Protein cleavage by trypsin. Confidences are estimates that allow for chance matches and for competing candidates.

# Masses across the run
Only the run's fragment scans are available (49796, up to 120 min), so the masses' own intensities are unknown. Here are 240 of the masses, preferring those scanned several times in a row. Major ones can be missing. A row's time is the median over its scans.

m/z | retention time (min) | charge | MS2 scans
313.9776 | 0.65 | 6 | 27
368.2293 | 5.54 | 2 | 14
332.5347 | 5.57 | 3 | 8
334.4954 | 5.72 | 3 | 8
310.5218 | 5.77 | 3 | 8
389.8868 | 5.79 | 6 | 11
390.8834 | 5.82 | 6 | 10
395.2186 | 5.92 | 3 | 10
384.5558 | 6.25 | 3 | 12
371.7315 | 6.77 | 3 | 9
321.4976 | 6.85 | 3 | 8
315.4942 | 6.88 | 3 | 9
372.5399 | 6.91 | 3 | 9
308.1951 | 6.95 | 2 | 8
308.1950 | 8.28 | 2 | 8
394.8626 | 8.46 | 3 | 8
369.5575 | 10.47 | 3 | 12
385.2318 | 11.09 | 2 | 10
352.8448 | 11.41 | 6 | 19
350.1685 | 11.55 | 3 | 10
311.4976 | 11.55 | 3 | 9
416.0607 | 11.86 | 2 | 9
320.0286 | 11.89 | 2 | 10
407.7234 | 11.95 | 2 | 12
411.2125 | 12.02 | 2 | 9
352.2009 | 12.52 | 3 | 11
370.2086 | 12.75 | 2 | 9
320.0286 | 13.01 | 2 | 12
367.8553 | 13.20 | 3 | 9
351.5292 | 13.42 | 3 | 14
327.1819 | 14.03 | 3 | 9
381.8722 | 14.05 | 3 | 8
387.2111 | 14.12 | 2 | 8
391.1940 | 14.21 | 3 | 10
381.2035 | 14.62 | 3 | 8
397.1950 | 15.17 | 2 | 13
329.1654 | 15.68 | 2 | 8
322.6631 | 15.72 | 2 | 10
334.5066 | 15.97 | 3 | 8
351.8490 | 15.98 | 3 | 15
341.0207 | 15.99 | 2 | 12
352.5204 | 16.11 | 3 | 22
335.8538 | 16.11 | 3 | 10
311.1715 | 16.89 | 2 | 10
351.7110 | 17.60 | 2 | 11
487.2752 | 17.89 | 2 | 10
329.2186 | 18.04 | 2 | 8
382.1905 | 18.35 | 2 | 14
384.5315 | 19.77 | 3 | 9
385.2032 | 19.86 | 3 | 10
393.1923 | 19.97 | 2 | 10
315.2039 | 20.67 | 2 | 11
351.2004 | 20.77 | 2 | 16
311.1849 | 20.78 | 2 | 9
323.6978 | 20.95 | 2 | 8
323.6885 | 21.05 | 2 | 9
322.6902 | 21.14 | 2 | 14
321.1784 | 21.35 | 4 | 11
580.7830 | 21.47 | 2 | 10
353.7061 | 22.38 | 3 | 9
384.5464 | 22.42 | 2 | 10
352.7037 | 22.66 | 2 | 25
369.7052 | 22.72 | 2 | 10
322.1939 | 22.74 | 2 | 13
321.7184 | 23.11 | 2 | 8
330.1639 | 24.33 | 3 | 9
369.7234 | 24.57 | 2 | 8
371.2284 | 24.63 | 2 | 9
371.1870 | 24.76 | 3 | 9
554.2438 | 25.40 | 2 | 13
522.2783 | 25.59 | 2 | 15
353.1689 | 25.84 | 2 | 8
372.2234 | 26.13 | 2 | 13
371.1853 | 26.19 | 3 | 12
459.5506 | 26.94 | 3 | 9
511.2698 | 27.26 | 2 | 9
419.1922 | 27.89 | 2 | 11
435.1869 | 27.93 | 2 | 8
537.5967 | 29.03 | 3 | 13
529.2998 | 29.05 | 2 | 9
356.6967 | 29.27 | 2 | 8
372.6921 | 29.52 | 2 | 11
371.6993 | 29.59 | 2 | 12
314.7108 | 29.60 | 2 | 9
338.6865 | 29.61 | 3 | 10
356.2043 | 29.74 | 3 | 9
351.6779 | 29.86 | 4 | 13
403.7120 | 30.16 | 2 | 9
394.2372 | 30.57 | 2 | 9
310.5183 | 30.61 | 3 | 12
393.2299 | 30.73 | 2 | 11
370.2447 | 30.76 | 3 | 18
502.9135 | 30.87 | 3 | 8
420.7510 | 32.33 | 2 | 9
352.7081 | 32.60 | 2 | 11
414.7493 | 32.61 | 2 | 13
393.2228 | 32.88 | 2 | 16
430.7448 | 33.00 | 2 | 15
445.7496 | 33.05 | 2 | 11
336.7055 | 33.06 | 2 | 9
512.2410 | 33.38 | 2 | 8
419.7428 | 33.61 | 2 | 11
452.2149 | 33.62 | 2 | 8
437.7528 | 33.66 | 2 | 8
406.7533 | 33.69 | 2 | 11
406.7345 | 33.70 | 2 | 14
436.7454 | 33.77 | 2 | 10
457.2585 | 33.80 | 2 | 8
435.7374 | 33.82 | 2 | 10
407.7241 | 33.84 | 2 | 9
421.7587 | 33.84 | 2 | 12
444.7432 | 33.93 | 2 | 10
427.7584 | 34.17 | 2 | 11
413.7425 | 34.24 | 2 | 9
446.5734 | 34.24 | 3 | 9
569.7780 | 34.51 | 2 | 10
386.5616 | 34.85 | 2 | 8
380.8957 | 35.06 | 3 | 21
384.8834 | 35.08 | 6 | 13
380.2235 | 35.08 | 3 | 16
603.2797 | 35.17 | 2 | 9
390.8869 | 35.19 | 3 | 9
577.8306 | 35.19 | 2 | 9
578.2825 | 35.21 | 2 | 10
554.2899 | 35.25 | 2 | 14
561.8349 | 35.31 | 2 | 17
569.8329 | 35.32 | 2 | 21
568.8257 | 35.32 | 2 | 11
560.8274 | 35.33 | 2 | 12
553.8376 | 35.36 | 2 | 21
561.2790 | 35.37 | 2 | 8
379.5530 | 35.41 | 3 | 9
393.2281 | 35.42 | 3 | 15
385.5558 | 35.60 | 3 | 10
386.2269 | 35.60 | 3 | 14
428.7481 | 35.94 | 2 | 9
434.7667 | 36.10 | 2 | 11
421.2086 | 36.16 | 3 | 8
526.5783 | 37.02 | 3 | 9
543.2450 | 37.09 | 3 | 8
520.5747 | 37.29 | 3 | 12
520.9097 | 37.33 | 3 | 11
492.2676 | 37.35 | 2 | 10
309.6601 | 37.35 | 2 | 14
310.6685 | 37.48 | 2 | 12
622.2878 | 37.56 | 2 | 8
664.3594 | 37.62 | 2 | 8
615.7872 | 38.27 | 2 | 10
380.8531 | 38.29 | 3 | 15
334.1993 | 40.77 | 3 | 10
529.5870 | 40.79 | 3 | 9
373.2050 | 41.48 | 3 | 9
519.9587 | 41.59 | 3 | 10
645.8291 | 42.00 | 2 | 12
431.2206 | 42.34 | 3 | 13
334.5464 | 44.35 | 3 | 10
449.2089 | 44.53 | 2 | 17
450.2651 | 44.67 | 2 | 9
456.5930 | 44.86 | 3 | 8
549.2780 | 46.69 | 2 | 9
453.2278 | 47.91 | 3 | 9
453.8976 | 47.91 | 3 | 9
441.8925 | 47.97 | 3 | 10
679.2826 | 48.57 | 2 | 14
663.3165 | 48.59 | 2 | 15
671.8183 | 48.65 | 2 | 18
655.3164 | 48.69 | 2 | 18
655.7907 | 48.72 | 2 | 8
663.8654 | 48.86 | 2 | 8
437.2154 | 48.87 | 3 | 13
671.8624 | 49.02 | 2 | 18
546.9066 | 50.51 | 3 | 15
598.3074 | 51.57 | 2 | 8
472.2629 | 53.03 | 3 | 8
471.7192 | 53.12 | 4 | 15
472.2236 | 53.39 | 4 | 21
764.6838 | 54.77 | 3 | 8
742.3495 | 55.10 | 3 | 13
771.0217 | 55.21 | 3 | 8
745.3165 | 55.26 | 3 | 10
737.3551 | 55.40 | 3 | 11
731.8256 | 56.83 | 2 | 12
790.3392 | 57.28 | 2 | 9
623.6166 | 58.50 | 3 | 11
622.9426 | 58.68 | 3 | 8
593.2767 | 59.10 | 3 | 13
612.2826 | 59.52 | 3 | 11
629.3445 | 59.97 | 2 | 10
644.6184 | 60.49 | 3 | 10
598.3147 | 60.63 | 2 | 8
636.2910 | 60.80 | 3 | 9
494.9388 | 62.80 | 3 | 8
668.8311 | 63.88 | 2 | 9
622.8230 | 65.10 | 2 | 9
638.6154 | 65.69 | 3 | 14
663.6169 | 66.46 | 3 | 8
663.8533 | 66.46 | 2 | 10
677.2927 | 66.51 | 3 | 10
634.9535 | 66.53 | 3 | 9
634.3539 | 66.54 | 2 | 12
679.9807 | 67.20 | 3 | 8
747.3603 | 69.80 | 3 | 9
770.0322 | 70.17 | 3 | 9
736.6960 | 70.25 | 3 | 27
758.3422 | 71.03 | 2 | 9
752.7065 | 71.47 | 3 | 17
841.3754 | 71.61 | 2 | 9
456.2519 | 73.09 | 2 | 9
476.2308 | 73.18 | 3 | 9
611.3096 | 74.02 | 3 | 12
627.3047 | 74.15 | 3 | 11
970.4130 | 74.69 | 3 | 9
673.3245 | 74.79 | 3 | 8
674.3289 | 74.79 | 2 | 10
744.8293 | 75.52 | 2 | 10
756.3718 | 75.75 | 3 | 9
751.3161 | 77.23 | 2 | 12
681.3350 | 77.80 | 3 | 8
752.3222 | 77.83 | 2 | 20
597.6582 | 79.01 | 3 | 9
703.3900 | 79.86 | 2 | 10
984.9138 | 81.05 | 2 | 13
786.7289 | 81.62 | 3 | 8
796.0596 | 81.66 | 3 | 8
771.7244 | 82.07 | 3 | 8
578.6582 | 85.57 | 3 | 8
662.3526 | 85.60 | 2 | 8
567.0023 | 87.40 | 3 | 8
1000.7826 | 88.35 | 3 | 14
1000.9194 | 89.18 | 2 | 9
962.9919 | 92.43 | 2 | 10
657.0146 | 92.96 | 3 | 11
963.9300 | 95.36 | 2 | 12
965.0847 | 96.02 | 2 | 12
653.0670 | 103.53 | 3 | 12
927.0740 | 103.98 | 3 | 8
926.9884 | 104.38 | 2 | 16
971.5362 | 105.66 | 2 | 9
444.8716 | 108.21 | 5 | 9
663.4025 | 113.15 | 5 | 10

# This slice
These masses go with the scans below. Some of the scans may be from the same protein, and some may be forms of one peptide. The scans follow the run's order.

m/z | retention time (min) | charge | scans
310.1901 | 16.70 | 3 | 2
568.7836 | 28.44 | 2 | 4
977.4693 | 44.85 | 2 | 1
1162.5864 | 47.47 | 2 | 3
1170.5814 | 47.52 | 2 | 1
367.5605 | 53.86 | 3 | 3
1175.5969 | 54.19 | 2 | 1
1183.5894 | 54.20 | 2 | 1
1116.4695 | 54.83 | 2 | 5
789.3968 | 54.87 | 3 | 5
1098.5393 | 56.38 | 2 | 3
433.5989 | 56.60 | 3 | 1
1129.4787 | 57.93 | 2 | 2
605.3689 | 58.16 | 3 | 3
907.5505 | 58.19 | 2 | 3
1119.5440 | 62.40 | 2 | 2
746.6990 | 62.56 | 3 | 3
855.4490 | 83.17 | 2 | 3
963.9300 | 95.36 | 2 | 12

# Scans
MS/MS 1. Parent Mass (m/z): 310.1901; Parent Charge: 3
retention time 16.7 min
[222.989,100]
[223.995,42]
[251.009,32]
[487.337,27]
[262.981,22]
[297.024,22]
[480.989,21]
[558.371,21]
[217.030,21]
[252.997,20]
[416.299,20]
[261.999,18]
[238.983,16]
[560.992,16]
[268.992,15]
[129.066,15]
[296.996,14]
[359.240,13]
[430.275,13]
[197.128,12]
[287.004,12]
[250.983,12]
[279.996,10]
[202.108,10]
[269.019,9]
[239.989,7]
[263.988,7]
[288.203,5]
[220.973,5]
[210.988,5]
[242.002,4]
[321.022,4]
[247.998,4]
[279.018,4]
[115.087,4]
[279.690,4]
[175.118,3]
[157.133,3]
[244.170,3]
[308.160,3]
Peptide: QIEAKALR
How sure: highly likely
Other candidates: -
Marked peaks: 175.118 [y1 +R], 288.203 [y2 +L], 359.240 [y3 +A], 487.337 [y4 +K], 244.170 [y4(2+)], 558.371 [y5 +A], 279.690 [y5(2+)]

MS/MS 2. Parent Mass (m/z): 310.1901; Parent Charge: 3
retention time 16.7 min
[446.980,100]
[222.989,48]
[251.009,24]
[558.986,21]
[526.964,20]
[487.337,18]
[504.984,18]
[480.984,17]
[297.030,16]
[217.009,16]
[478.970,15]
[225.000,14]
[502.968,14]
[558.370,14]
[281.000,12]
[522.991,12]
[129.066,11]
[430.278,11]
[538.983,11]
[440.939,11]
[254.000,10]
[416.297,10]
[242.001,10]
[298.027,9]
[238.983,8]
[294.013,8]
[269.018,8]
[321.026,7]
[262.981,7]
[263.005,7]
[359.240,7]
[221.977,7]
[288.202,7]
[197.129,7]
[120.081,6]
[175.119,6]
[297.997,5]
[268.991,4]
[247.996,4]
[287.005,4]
Same precursor as scan 1 and at about the same time. Shared peaks include that scan's y1, y2, y3, y4 and y5.
Peptide: QIEAKALR
How sure: highly likely
Other candidates: -
Marked peaks: 175.119 [y1 +R], 288.202 [y2 +L], 359.240 [y3 +A], 487.337 [y4 +K], 558.370 [y5 +A]

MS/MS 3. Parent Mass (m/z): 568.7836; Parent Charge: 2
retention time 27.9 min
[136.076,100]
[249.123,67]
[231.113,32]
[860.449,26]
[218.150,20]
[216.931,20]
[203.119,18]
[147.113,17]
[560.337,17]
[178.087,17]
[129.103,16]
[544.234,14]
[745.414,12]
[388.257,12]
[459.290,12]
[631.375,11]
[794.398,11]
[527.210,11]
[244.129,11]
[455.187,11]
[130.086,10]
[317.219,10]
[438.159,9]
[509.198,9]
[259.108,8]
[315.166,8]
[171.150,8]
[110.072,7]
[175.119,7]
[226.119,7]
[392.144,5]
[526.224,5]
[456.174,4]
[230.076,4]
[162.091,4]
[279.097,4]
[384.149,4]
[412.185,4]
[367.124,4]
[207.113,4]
Peptide: [Acetyl]-AYDNATAAVAK
How sure: highly likely
Other candidates: -
Marked peaks: 147.113 [y1 +K], 218.150 [y2 +A], 317.219 [y3 +V], 388.257 [y4 +A], 459.290 [y5 +A], 560.337 [y6 +T], 631.375 [y7 +A], 745.414 [y8 +N], 860.449 [y9 +D], 392.144 [b3 +[Acetyl]-AYD], 129.103 [y1-18], 130.086 [y1-17], 259.108 [b2-18], 249.123 [a2], 226.119 [internal-ATA-18], 230.076 [internal-DN], 244.129 [internal-ATA], 279.097 [internal-YD], 315.166 [internal-ATAA], 136.076 [Imm-Y]

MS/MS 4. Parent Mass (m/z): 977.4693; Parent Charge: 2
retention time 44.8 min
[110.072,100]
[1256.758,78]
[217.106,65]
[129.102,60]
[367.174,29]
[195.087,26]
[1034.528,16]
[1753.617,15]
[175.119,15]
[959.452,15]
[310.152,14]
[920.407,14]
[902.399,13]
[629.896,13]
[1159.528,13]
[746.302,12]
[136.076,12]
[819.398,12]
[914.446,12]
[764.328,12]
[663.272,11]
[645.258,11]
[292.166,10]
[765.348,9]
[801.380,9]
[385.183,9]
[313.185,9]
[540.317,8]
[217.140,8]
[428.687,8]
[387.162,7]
Peptide: KYSQGNVSAVGVTYDGHTA
How sure: highly likely
Other candidates: -
Marked peaks: 385.183 [y4], 663.272 [y6 +YD], 764.328 [y7 +T], 920.407 [y9 +GV], 292.166 [b2 +KY], 1034.528 [b10], 310.152 [y3-18], 367.174 [y4-18], 645.258 [y6-18], 746.302 [y7-18], 902.399 [y9-18], 1159.528 [y12-18], 195.087 [internal-GH], 387.162 [internal-SQGN], 110.072 [Imm-H], 136.076 [Imm-Y]

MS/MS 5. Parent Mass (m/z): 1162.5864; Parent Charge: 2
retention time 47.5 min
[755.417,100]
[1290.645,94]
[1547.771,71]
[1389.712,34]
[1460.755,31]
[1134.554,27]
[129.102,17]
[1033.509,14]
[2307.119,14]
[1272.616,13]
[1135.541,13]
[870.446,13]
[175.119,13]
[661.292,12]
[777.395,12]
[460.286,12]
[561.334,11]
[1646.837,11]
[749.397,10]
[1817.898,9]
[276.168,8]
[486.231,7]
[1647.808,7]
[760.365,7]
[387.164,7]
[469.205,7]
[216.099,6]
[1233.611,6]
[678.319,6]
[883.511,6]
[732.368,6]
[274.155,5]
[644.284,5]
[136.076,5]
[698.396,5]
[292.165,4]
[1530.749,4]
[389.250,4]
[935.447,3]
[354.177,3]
Against scan 4, the neutral mass is about 370.23 Da heavier. Shared peaks include scan 4's b2. Moved by the same mass: that scan's y4 to 755.417 (y7 here), y6 to 1033.509 (y9 here), y7 to 1134.554 (y10 here), y9 to 1290.645 (y12 here).
Peptide: KYSQGNVSAVGVTYDGHTALTR
How sure: almost certain
Other candidates: -
Marked peaks: 175.119 [y1 +R], 276.168 [y2 +T], 389.250 [y3 +L], 460.286 [y4 +A], 561.334 [y5 +T], 698.396 [y6 +H], 755.417 [y7 +G], 870.446 [y8 +D], 1033.509 [y9 +Y], 1134.554 [y10 +T], 1233.611 [y11 +V], 1290.645 [y12 +G], 1389.712 [y13 +V], 1460.755 [y14 +A], 1547.771 [y15 +S], 1646.837 [y16 +V], 1817.898 [y18 +GN], 292.165 [b2 +KY], 678.319 [b6], 777.395 [b7 +V], 935.447 [b9 +SA], 1272.616 [y12-18], 1530.749 [y15-17], 274.155 [b2-18], 661.292 [b6-17], 760.365 [b7-17], 749.397 [a7], 216.099 [internal-SQ], 387.164 [internal-SQGN], 136.076 [Imm-Y]

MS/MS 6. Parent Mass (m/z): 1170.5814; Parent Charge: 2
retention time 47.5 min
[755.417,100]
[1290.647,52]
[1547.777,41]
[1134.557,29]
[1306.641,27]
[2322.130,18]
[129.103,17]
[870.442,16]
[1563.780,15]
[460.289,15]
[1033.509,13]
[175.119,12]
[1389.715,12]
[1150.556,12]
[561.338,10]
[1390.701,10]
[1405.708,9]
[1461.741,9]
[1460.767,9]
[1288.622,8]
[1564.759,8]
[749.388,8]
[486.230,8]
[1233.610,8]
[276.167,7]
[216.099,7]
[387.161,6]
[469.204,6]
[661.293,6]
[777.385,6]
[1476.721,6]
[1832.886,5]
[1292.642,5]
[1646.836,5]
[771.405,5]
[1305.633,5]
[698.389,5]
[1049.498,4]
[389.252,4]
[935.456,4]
Peptide: no peptide assigned

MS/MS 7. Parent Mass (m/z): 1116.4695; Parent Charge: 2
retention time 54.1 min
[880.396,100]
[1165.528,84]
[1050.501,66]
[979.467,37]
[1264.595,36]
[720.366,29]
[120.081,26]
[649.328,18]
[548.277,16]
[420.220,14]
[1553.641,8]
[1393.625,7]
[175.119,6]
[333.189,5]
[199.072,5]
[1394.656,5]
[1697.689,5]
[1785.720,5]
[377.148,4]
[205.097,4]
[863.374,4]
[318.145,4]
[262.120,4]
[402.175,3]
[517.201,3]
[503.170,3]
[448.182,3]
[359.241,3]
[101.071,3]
Peptide: DGFGASGSC[Carbamidomethyl]EVDAVC[Carbamidomethyl]ATQSGTR
How sure: almost certain
Other candidates: -
Marked peaks: 175.119 [y1 +R], 333.189 [y3 +GT], 420.220 [y4 +S], 548.277 [y5 +Q], 649.328 [y6 +T], 720.366 [y7 +A], 880.396 [y8 +C[Carbamidomethyl]], 979.467 [y9 +V], 1050.501 [y10 +A], 1165.528 [y11 +D], 1264.595 [y12 +V], 1393.625 [y13 +E], 377.148 [b4], 448.182 [b5 +A], 863.374 [y8-17], 517.201 [b6-18], 205.097 [internal-GF], 262.120 [internal-GFG], 101.071 [Imm-Q], 120.081 [Imm-F]

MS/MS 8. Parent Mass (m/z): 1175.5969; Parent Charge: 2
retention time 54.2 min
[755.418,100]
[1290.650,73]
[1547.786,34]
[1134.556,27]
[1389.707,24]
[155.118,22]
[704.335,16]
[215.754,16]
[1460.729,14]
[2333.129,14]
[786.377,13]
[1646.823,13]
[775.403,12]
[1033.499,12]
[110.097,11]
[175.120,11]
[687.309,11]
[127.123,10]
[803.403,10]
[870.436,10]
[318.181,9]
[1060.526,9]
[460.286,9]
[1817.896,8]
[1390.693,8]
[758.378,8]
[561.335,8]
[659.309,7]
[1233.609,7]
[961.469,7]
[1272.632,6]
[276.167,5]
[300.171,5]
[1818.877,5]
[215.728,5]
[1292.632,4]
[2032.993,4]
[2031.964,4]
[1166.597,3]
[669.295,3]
Relative to scan 5, the neutral mass is about 26.02 Da heavier. Recurring here: scan 5's y10, y11, y12, y13, y14, y15, y16 and y18. Shifted by that mass: scan 5's b2 to 318.181, b6 to 704.335, b7 to 803.403, b9 to 961.469.
Peptide: [Delta:H(2)C(2)]-KYSQGNVSAVGVTYDGHTALTR
How sure: highly likely
Other candidates: -
Marked peaks: 175.120 [y1 +R], 276.167 [y2 +T], 460.286 [y4 +AL], 561.335 [y5 +T], 755.418 [y7 +GH], 870.436 [y8 +D], 1033.499 [y9 +Y], 1134.556 [y10 +T], 1233.609 [y11 +V], 1290.650 [y12 +G], 1389.707 [y13 +V], 1460.729 [y14 +A], 1547.786 [y15 +S], 1646.823 [y16 +V], 1817.896 [y18 +GN], 2032.993 [y20 +SQ], 155.118 [b1 +[Delta:H(2)C(2)]-K], 318.181 [b2 +Y], 704.335 [b6], 803.403 [b7 +V], 961.469 [b9 +SA], 1060.526 [b10 +V], 1272.632 [y12-18], 300.171 [b2-18], 687.309 [b6-17], 786.377 [b7-17], 127.123 [a1], 775.403 [a7], 1166.597 [precursor-18(2+)]

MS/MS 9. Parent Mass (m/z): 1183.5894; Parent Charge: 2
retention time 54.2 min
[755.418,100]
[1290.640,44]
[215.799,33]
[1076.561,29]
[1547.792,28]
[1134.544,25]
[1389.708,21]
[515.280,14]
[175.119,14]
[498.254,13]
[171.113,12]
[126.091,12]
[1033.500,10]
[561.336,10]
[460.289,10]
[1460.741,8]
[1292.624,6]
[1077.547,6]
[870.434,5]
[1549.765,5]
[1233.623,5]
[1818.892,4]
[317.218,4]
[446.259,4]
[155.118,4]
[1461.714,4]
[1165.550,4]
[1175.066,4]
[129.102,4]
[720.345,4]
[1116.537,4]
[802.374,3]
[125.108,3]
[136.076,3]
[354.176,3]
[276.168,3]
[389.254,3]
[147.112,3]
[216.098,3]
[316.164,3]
Against scan 5, this peptide measures about 42.01 Da heavier. Shared peaks include scan 5's y8, y9, y10, y11, y12, y13, y14 and y15.
Peptide: [Acetyl]-KYSQGNVSAVGVTYDGHTALTR
How sure: highly likely
Other candidates: -
Marked peaks: 175.119 [y1 +R], 276.168 [y2 +T], 389.254 [y3 +L], 460.289 [y4 +A], 561.336 [y5 +T], 755.418 [y7 +GH], 870.434 [y8 +D], 1033.500 [y9 +Y], 1134.544 [y10 +T], 1233.623 [y11 +V], 1290.640 [y12 +G], 1389.708 [y13 +V], 1460.741 [y14 +A], 1547.792 [y15 +S], 171.113 [b1 +[Acetyl]-K], 720.345 [b6], 316.164 [b2-18], 802.374 [b7-17], 1116.537 [b11-17], 1175.066 [precursor-17(2+)], 216.098 [internal-SQ], 136.076 [Imm-Y]

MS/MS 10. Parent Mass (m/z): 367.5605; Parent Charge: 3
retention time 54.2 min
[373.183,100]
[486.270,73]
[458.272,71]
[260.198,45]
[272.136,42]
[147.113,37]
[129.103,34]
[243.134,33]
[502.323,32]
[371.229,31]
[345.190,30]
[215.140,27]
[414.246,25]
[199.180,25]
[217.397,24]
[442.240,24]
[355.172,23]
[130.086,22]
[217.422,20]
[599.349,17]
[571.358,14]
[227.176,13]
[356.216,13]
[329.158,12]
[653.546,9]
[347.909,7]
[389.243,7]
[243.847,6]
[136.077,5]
Peptide: RDTLLLELK
How sure: almost certain
Other candidates: -
Marked peaks: 147.113 [y1 +K], 260.198 [y2 +L], 389.243 [y3 +E], 502.323 [y4 +L], 272.136 [b2 +RD], 373.183 [b3 +T], 486.270 [b4 +L], 599.349 [b5 +L], 129.103 [y1-18], 130.086 [y1-17], 371.229 [y3-18], 355.172 [b3-18], 345.190 [a3], 458.272 [a4], 571.358 [a5], 199.180 [internal-LL-28], 215.140 [internal-TL], 227.176 [internal-LL], 243.134 [internal-LE], 356.216 [internal-LLE]

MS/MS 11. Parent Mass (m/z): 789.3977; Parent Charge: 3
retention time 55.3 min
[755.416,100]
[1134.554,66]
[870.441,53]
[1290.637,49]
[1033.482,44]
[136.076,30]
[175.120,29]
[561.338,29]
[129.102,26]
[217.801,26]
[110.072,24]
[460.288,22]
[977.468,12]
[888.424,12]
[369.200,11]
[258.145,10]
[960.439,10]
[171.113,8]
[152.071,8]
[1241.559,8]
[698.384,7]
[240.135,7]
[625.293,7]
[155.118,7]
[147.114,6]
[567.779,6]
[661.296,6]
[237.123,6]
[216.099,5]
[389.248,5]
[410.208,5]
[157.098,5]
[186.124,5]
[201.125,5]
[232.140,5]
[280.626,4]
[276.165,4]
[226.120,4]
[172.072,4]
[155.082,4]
The same neutral mass as scan 9, in a different charge state. The peaks in common include scan 9's y2, y3, y4, y5, y7, y8, y10 and y12.
Peptide: [Acetyl]-KYSQGNVSAVGVTYDGHTALTR
How sure: more likely than not
Other candidates: -
Marked peaks: 175.120 [y1 +R], 276.165 [y2 +T], 389.248 [y3 +L], 460.288 [y4 +A], 561.338 [y5 +T], 698.384 [y6 +H], 755.416 [y7 +G], 870.441 [y8 +D], 1134.554 [y10 +TY], 567.779 [y10(2+)], 1290.637 [y12 +GV], 171.113 [b1 +[Acetyl]-K], 410.208 [b7(2+)], 977.468 [b9 +SA], 186.124 [y3-18(2+)], 369.200 [y7-18(2+)], 888.424 [b8-18], 960.439 [b9-17], 129.102 [internal-VG-28], 157.098 [internal-VG], 172.072 [internal-GN], 201.125 [internal-VT], 216.099 [internal-SQ], 240.135 [internal-VSA-18], 258.145 [internal-VSA], 110.072 [Imm-H], 136.076 [Imm-Y]

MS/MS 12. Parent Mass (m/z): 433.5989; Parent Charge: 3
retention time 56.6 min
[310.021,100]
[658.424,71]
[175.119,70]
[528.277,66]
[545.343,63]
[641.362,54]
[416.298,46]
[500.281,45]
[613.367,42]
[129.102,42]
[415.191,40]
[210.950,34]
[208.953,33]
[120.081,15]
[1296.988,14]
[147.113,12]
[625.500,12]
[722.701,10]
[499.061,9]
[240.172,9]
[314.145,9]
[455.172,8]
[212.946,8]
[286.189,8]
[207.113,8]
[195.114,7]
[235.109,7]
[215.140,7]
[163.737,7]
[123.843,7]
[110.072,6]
Peptide: [Acetyl]-RDTLLLELKR
How sure: more likely than not
Other candidates: -
Marked peaks: 175.119 [y1 +R], 416.298 [y3 +LK], 545.343 [y4 +E], 658.424 [y5 +L], 314.145 [b2 +[Acetyl]-RD], 415.191 [b3 +T], 528.277 [b4 +L], 641.362 [b5 +L], 286.189 [y2-17], 500.281 [a4], 613.367 [a5], 215.140 [internal-TL]

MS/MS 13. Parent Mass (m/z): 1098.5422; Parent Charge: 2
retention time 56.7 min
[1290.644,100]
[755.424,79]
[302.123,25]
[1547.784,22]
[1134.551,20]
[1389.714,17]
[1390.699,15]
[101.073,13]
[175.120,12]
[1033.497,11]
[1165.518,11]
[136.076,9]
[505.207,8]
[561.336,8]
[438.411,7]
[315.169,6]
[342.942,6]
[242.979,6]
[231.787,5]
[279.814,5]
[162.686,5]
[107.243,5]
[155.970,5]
Against scan 5, this peptide measures about 128.09 Da lighter. Recurring here: scan 5's y1, y5, y7, y9, y10, y12, y13 and y15.
Peptide: YSQGNVSAVGVTYDGHTALTR
How sure: highly likely
Other candidates: -
Marked peaks: 175.120 [y1 +R], 561.336 [y5], 755.424 [y7 +GH], 1033.497 [y9 +YD], 1134.551 [y10 +T], 1290.644 [y12 +GV], 1389.714 [y13 +V], 1547.784 [y15 +SA], 315.169 [internal-SAVG], 101.073 [Imm-Q], 136.076 [Imm-Y]

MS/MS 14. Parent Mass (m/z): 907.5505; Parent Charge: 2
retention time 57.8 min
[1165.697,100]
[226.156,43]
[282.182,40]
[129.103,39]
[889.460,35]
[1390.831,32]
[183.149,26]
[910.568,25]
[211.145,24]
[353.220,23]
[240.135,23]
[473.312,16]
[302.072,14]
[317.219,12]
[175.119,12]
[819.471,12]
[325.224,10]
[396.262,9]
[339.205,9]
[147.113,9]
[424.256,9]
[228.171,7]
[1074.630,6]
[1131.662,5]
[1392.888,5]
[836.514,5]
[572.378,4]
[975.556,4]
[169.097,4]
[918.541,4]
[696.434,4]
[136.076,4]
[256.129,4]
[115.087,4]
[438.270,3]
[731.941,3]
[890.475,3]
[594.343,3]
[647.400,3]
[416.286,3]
Peptide: AAPLAPKPGTPLQVGVGLK
How sure: almost certain
Other candidates: -
Marked peaks: 147.113 [y1 +K], 317.219 [y3 +GL], 416.286 [y4 +V], 473.312 [y5 +G], 572.378 [y6 +V], 910.568 [y9 +PLQ], 1165.697 [y12 +PGT], 647.400 [y13(2+) +K], 836.514 [y17(2+)], 240.135 [b3 +AAP], 353.220 [b4 +L], 424.256 [b5 +A], 129.103 [y1-18], 115.087 [a2], 325.224 [a4], 396.262 [a5], 169.097 [internal-AP], 183.149 [internal-PL-28], 211.145 [internal-PL], 226.156 [internal-PK], 256.129 [internal-PGT], 282.182 [internal-APL], 339.205 [internal-PLQ], 438.270 [internal-PLQV]

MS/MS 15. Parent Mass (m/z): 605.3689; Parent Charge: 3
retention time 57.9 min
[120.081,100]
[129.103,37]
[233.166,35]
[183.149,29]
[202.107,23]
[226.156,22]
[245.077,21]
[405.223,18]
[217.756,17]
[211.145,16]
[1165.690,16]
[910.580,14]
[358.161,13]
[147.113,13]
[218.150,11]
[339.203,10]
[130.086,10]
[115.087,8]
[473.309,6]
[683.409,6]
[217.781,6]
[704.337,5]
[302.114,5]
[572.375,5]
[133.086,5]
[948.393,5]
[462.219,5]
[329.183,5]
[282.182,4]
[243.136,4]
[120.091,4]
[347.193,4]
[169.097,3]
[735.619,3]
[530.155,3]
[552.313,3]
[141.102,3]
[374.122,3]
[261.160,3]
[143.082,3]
The same neutral mass as scan 14, in a different charge state and at about the same time. Recurring here: scan 14's y1, y5, y6, y9 and y12.
Peptide: AAPLAPKPGTPLQVGVGLK
How sure: highly likely
Other candidates: -
Marked peaks: 147.113 [y1 +K], 473.309 [y5], 572.375 [y6 +V], 910.580 [y9 +PLQ], 1165.690 [y12 +PGT], 143.082 [b2 +AA], 129.103 [y1-18], 130.086 [y1-17], 683.409 [y7-17], 115.087 [a2]

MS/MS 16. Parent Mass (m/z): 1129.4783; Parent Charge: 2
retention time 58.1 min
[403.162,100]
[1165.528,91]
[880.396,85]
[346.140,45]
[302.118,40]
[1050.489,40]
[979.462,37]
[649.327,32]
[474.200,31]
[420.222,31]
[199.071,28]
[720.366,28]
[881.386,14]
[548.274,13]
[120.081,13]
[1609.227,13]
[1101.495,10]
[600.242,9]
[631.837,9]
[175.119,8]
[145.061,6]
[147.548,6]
Relative to scan 7, this peptide measures about 26.02 Da heavier. The peaks in common include that scan's y4, y5, y6, y7, y8, y9, y10 and y11. Shifted by that mass: that scan's b4 to 403.162, b5 to 474.200.
Peptide: [Delta:H(2)C(2)]-DGFGASGSC[Carbamidomethyl]EVDAVC[Carbamidomethyl]ATQSGTR
How sure: highly likely
Other candidates: -
Marked peaks: 175.119 [y1 +R], 420.222 [y4 +SGT], 548.274 [y5 +Q], 649.327 [y6 +T], 720.366 [y7 +A], 880.396 [y8 +C[Carbamidomethyl]], 979.462 [y9 +V], 1050.489 [y10 +A], 1165.528 [y11 +D], 199.071 [b2 +[Delta:H(2)C(2)]-DG], 346.140 [b3 +F], 403.162 [b4 +G], 474.200 [b5 +A], 600.242 [b7-18], 145.061 [internal-SG], 120.081 [Imm-F]

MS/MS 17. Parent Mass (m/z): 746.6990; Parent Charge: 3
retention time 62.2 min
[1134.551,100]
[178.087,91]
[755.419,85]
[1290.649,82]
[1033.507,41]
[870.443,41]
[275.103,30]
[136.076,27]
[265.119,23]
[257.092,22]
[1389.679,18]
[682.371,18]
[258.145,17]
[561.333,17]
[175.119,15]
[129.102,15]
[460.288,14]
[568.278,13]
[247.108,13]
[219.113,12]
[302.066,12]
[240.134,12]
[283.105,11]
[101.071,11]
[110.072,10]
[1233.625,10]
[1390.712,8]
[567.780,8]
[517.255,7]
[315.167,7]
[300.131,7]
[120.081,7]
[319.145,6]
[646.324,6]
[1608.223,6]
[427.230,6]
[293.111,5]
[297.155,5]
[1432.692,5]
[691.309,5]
Relative to scan 13, this peptide measures about 42.01 Da heavier. The peaks in common include scan 13's y1, y5, y7, y9, y10 and y12.
Peptide: [Acetyl]-YSQGNVSAVGVTYDGHTALTR
How sure: highly likely
Other candidates: -
Marked peaks: 175.119 [y1 +R], 460.288 [y4 +ALT], 561.333 [y5 +T], 755.419 [y7 +GH], 870.443 [y8 +D], 1033.507 [y9 +Y], 517.255 [y9(2+)], 1134.551 [y10 +T], 567.780 [y10(2+)], 1233.625 [y11 +V], 1290.649 [y12 +G], 293.111 [b2 +[Acetyl]-YS], 691.309 [b6], 275.103 [b2-18], 178.087 [a1], 265.119 [a2], 240.134 [internal-VSA-18], 258.145 [internal-VSA], 300.131 [internal-QGN], 315.167 [internal-SAVG], 101.071 [Imm-Q], 110.072 [Imm-H], 136.076 [Imm-Y]

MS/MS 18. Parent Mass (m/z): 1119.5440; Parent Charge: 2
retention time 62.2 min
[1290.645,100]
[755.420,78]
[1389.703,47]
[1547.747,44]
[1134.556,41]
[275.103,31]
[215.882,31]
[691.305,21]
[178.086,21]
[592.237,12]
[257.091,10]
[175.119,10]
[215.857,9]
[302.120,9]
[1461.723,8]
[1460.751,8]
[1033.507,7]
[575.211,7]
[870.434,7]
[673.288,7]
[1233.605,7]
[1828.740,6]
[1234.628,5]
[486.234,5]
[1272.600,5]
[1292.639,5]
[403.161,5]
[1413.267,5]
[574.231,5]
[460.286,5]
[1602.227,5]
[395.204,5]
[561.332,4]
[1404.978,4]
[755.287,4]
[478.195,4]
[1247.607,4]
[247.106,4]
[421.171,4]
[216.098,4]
Same neutral mass as scan 17, at another charge and at about the same time. Recurring here: scan 17's y4, y5, y7, y8, y9, y10, y11 and y12.
Peptide: [Acetyl]-YSQGNVSAVGVTYDGHTALTR
How sure: highly likely
Other candidates: -
Marked peaks: 175.119 [y1 +R], 460.286 [y4 +ALT], 561.332 [y5 +T], 755.420 [y7 +GH], 870.434 [y8 +D], 1033.507 [y9 +Y], 1134.556 [y10 +T], 1233.605 [y11 +V], 1290.645 [y12 +G], 1389.703 [y13 +V], 1460.751 [y14 +A], 421.171 [b3 +[Acetyl]-YSQ], 478.195 [b4 +G], 592.237 [b5 +N], 691.305 [b6 +V], 275.103 [b2-18], 403.161 [b3-18], 574.231 [b5-18], 575.211 [b5-17], 673.288 [b6-18], 178.086 [a1], 216.098 [internal-SQ]

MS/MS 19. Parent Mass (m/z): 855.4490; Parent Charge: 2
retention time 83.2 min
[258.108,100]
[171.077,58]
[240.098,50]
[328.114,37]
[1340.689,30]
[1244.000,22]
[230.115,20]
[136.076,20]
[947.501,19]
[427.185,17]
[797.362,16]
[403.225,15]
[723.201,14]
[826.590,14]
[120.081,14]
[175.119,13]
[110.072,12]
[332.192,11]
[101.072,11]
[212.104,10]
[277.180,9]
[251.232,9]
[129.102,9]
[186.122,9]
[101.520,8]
Peptide: [Delta:H(2)C(2)]-SGSLPDDVLLHFAGAGK
How sure: less likely
Other candidates: -
Marked peaks: 332.192 [y4], 403.225 [y5 +A], 171.077 [b2 +[Delta:H(2)C(2)]-SG], 258.108 [b3 +S], 797.362 [b8], 129.102 [y1-18], 186.122 [y2-18], 240.098 [b3-18], 230.115 [a3], 328.114 [internal-PDD], 427.185 [internal-PDDV], 110.072 [Imm-H], 120.081 [Imm-F]

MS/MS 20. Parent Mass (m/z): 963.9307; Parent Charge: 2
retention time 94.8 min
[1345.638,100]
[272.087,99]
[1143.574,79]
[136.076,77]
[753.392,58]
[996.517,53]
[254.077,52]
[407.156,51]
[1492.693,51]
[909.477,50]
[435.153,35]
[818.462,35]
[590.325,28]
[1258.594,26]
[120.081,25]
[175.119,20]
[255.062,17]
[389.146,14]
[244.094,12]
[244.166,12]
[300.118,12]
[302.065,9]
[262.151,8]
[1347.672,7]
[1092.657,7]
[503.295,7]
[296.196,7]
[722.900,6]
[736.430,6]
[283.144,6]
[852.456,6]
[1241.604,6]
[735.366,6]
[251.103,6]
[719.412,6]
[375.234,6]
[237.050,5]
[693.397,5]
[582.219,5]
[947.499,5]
Peptide: [Acetyl]-NDYFSDFSGVYSQISR
How sure: highly likely
Other candidates: -
Marked peaks: 175.119 [y1 +R], 262.151 [y2 +S], 375.234 [y3 +I], 503.295 [y4 +Q], 590.325 [y5 +S], 753.392 [y6 +Y], 852.456 [y7 +V], 909.477 [y8 +G], 996.517 [y9 +S], 1143.574 [y10 +F], 1258.594 [y11 +D], 1345.638 [y12 +S], 1492.693 [y13 +F], 272.087 [b2 +[Acetyl]-ND], 435.153 [b3 +Y], 582.219 [b4 +F], 254.077 [b2-18], 255.062 [b2-17], 244.094 [a2], 407.156 [a3], 251.103 [internal-YS], 120.081 [Imm-F], 136.076 [Imm-Y]

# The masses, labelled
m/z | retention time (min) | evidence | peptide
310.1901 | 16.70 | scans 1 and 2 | QIEAKALR
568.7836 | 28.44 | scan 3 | [Acetyl]-AYDNATAAVAK
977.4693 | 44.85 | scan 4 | KYSQGNVSAVGVTYDGHTA
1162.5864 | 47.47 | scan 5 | KYSQGNVSAVGVTYDGHTALTR
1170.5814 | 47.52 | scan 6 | unknown
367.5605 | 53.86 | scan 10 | RDTLLLELK
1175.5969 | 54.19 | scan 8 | [Delta:H(2)C(2)]-KYSQGNVSAVGVTYDGHTALTR
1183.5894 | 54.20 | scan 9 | [Acetyl]-KYSQGNVSAVGVTYDGHTALTR
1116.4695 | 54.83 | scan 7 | DGFGASGSC[Carbamidomethyl]EVDAVC[Carbamidomethyl]ATQSGTR
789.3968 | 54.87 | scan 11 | [Acetyl]-KYSQGNVSAVGVTYDGHTALTR (uncertain)
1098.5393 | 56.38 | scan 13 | YSQGNVSAVGVTYDGHTALTR
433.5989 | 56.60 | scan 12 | [Acetyl]-RDTLLLELKR (uncertain)
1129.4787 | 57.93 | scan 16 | [Delta:H(2)C(2)]-DGFGASGSC[Carbamidomethyl]EVDAVC[Carbamidomethyl]ATQSGTR
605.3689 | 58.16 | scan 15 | AAPLAPKPGTPLQVGVGLK
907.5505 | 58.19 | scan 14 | AAPLAPKPGTPLQVGVGLK
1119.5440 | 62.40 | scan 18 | [Acetyl]-YSQGNVSAVGVTYDGHTALTR
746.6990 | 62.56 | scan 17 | [Acetyl]-YSQGNVSAVGVTYDGHTALTR
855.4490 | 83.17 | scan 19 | [Delta:H(2)C(2)]-SGSLPDDVLLHFAGAGK (only a guess)
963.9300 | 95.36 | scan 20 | [Acetyl]-NDYFSDFSGVYSQISR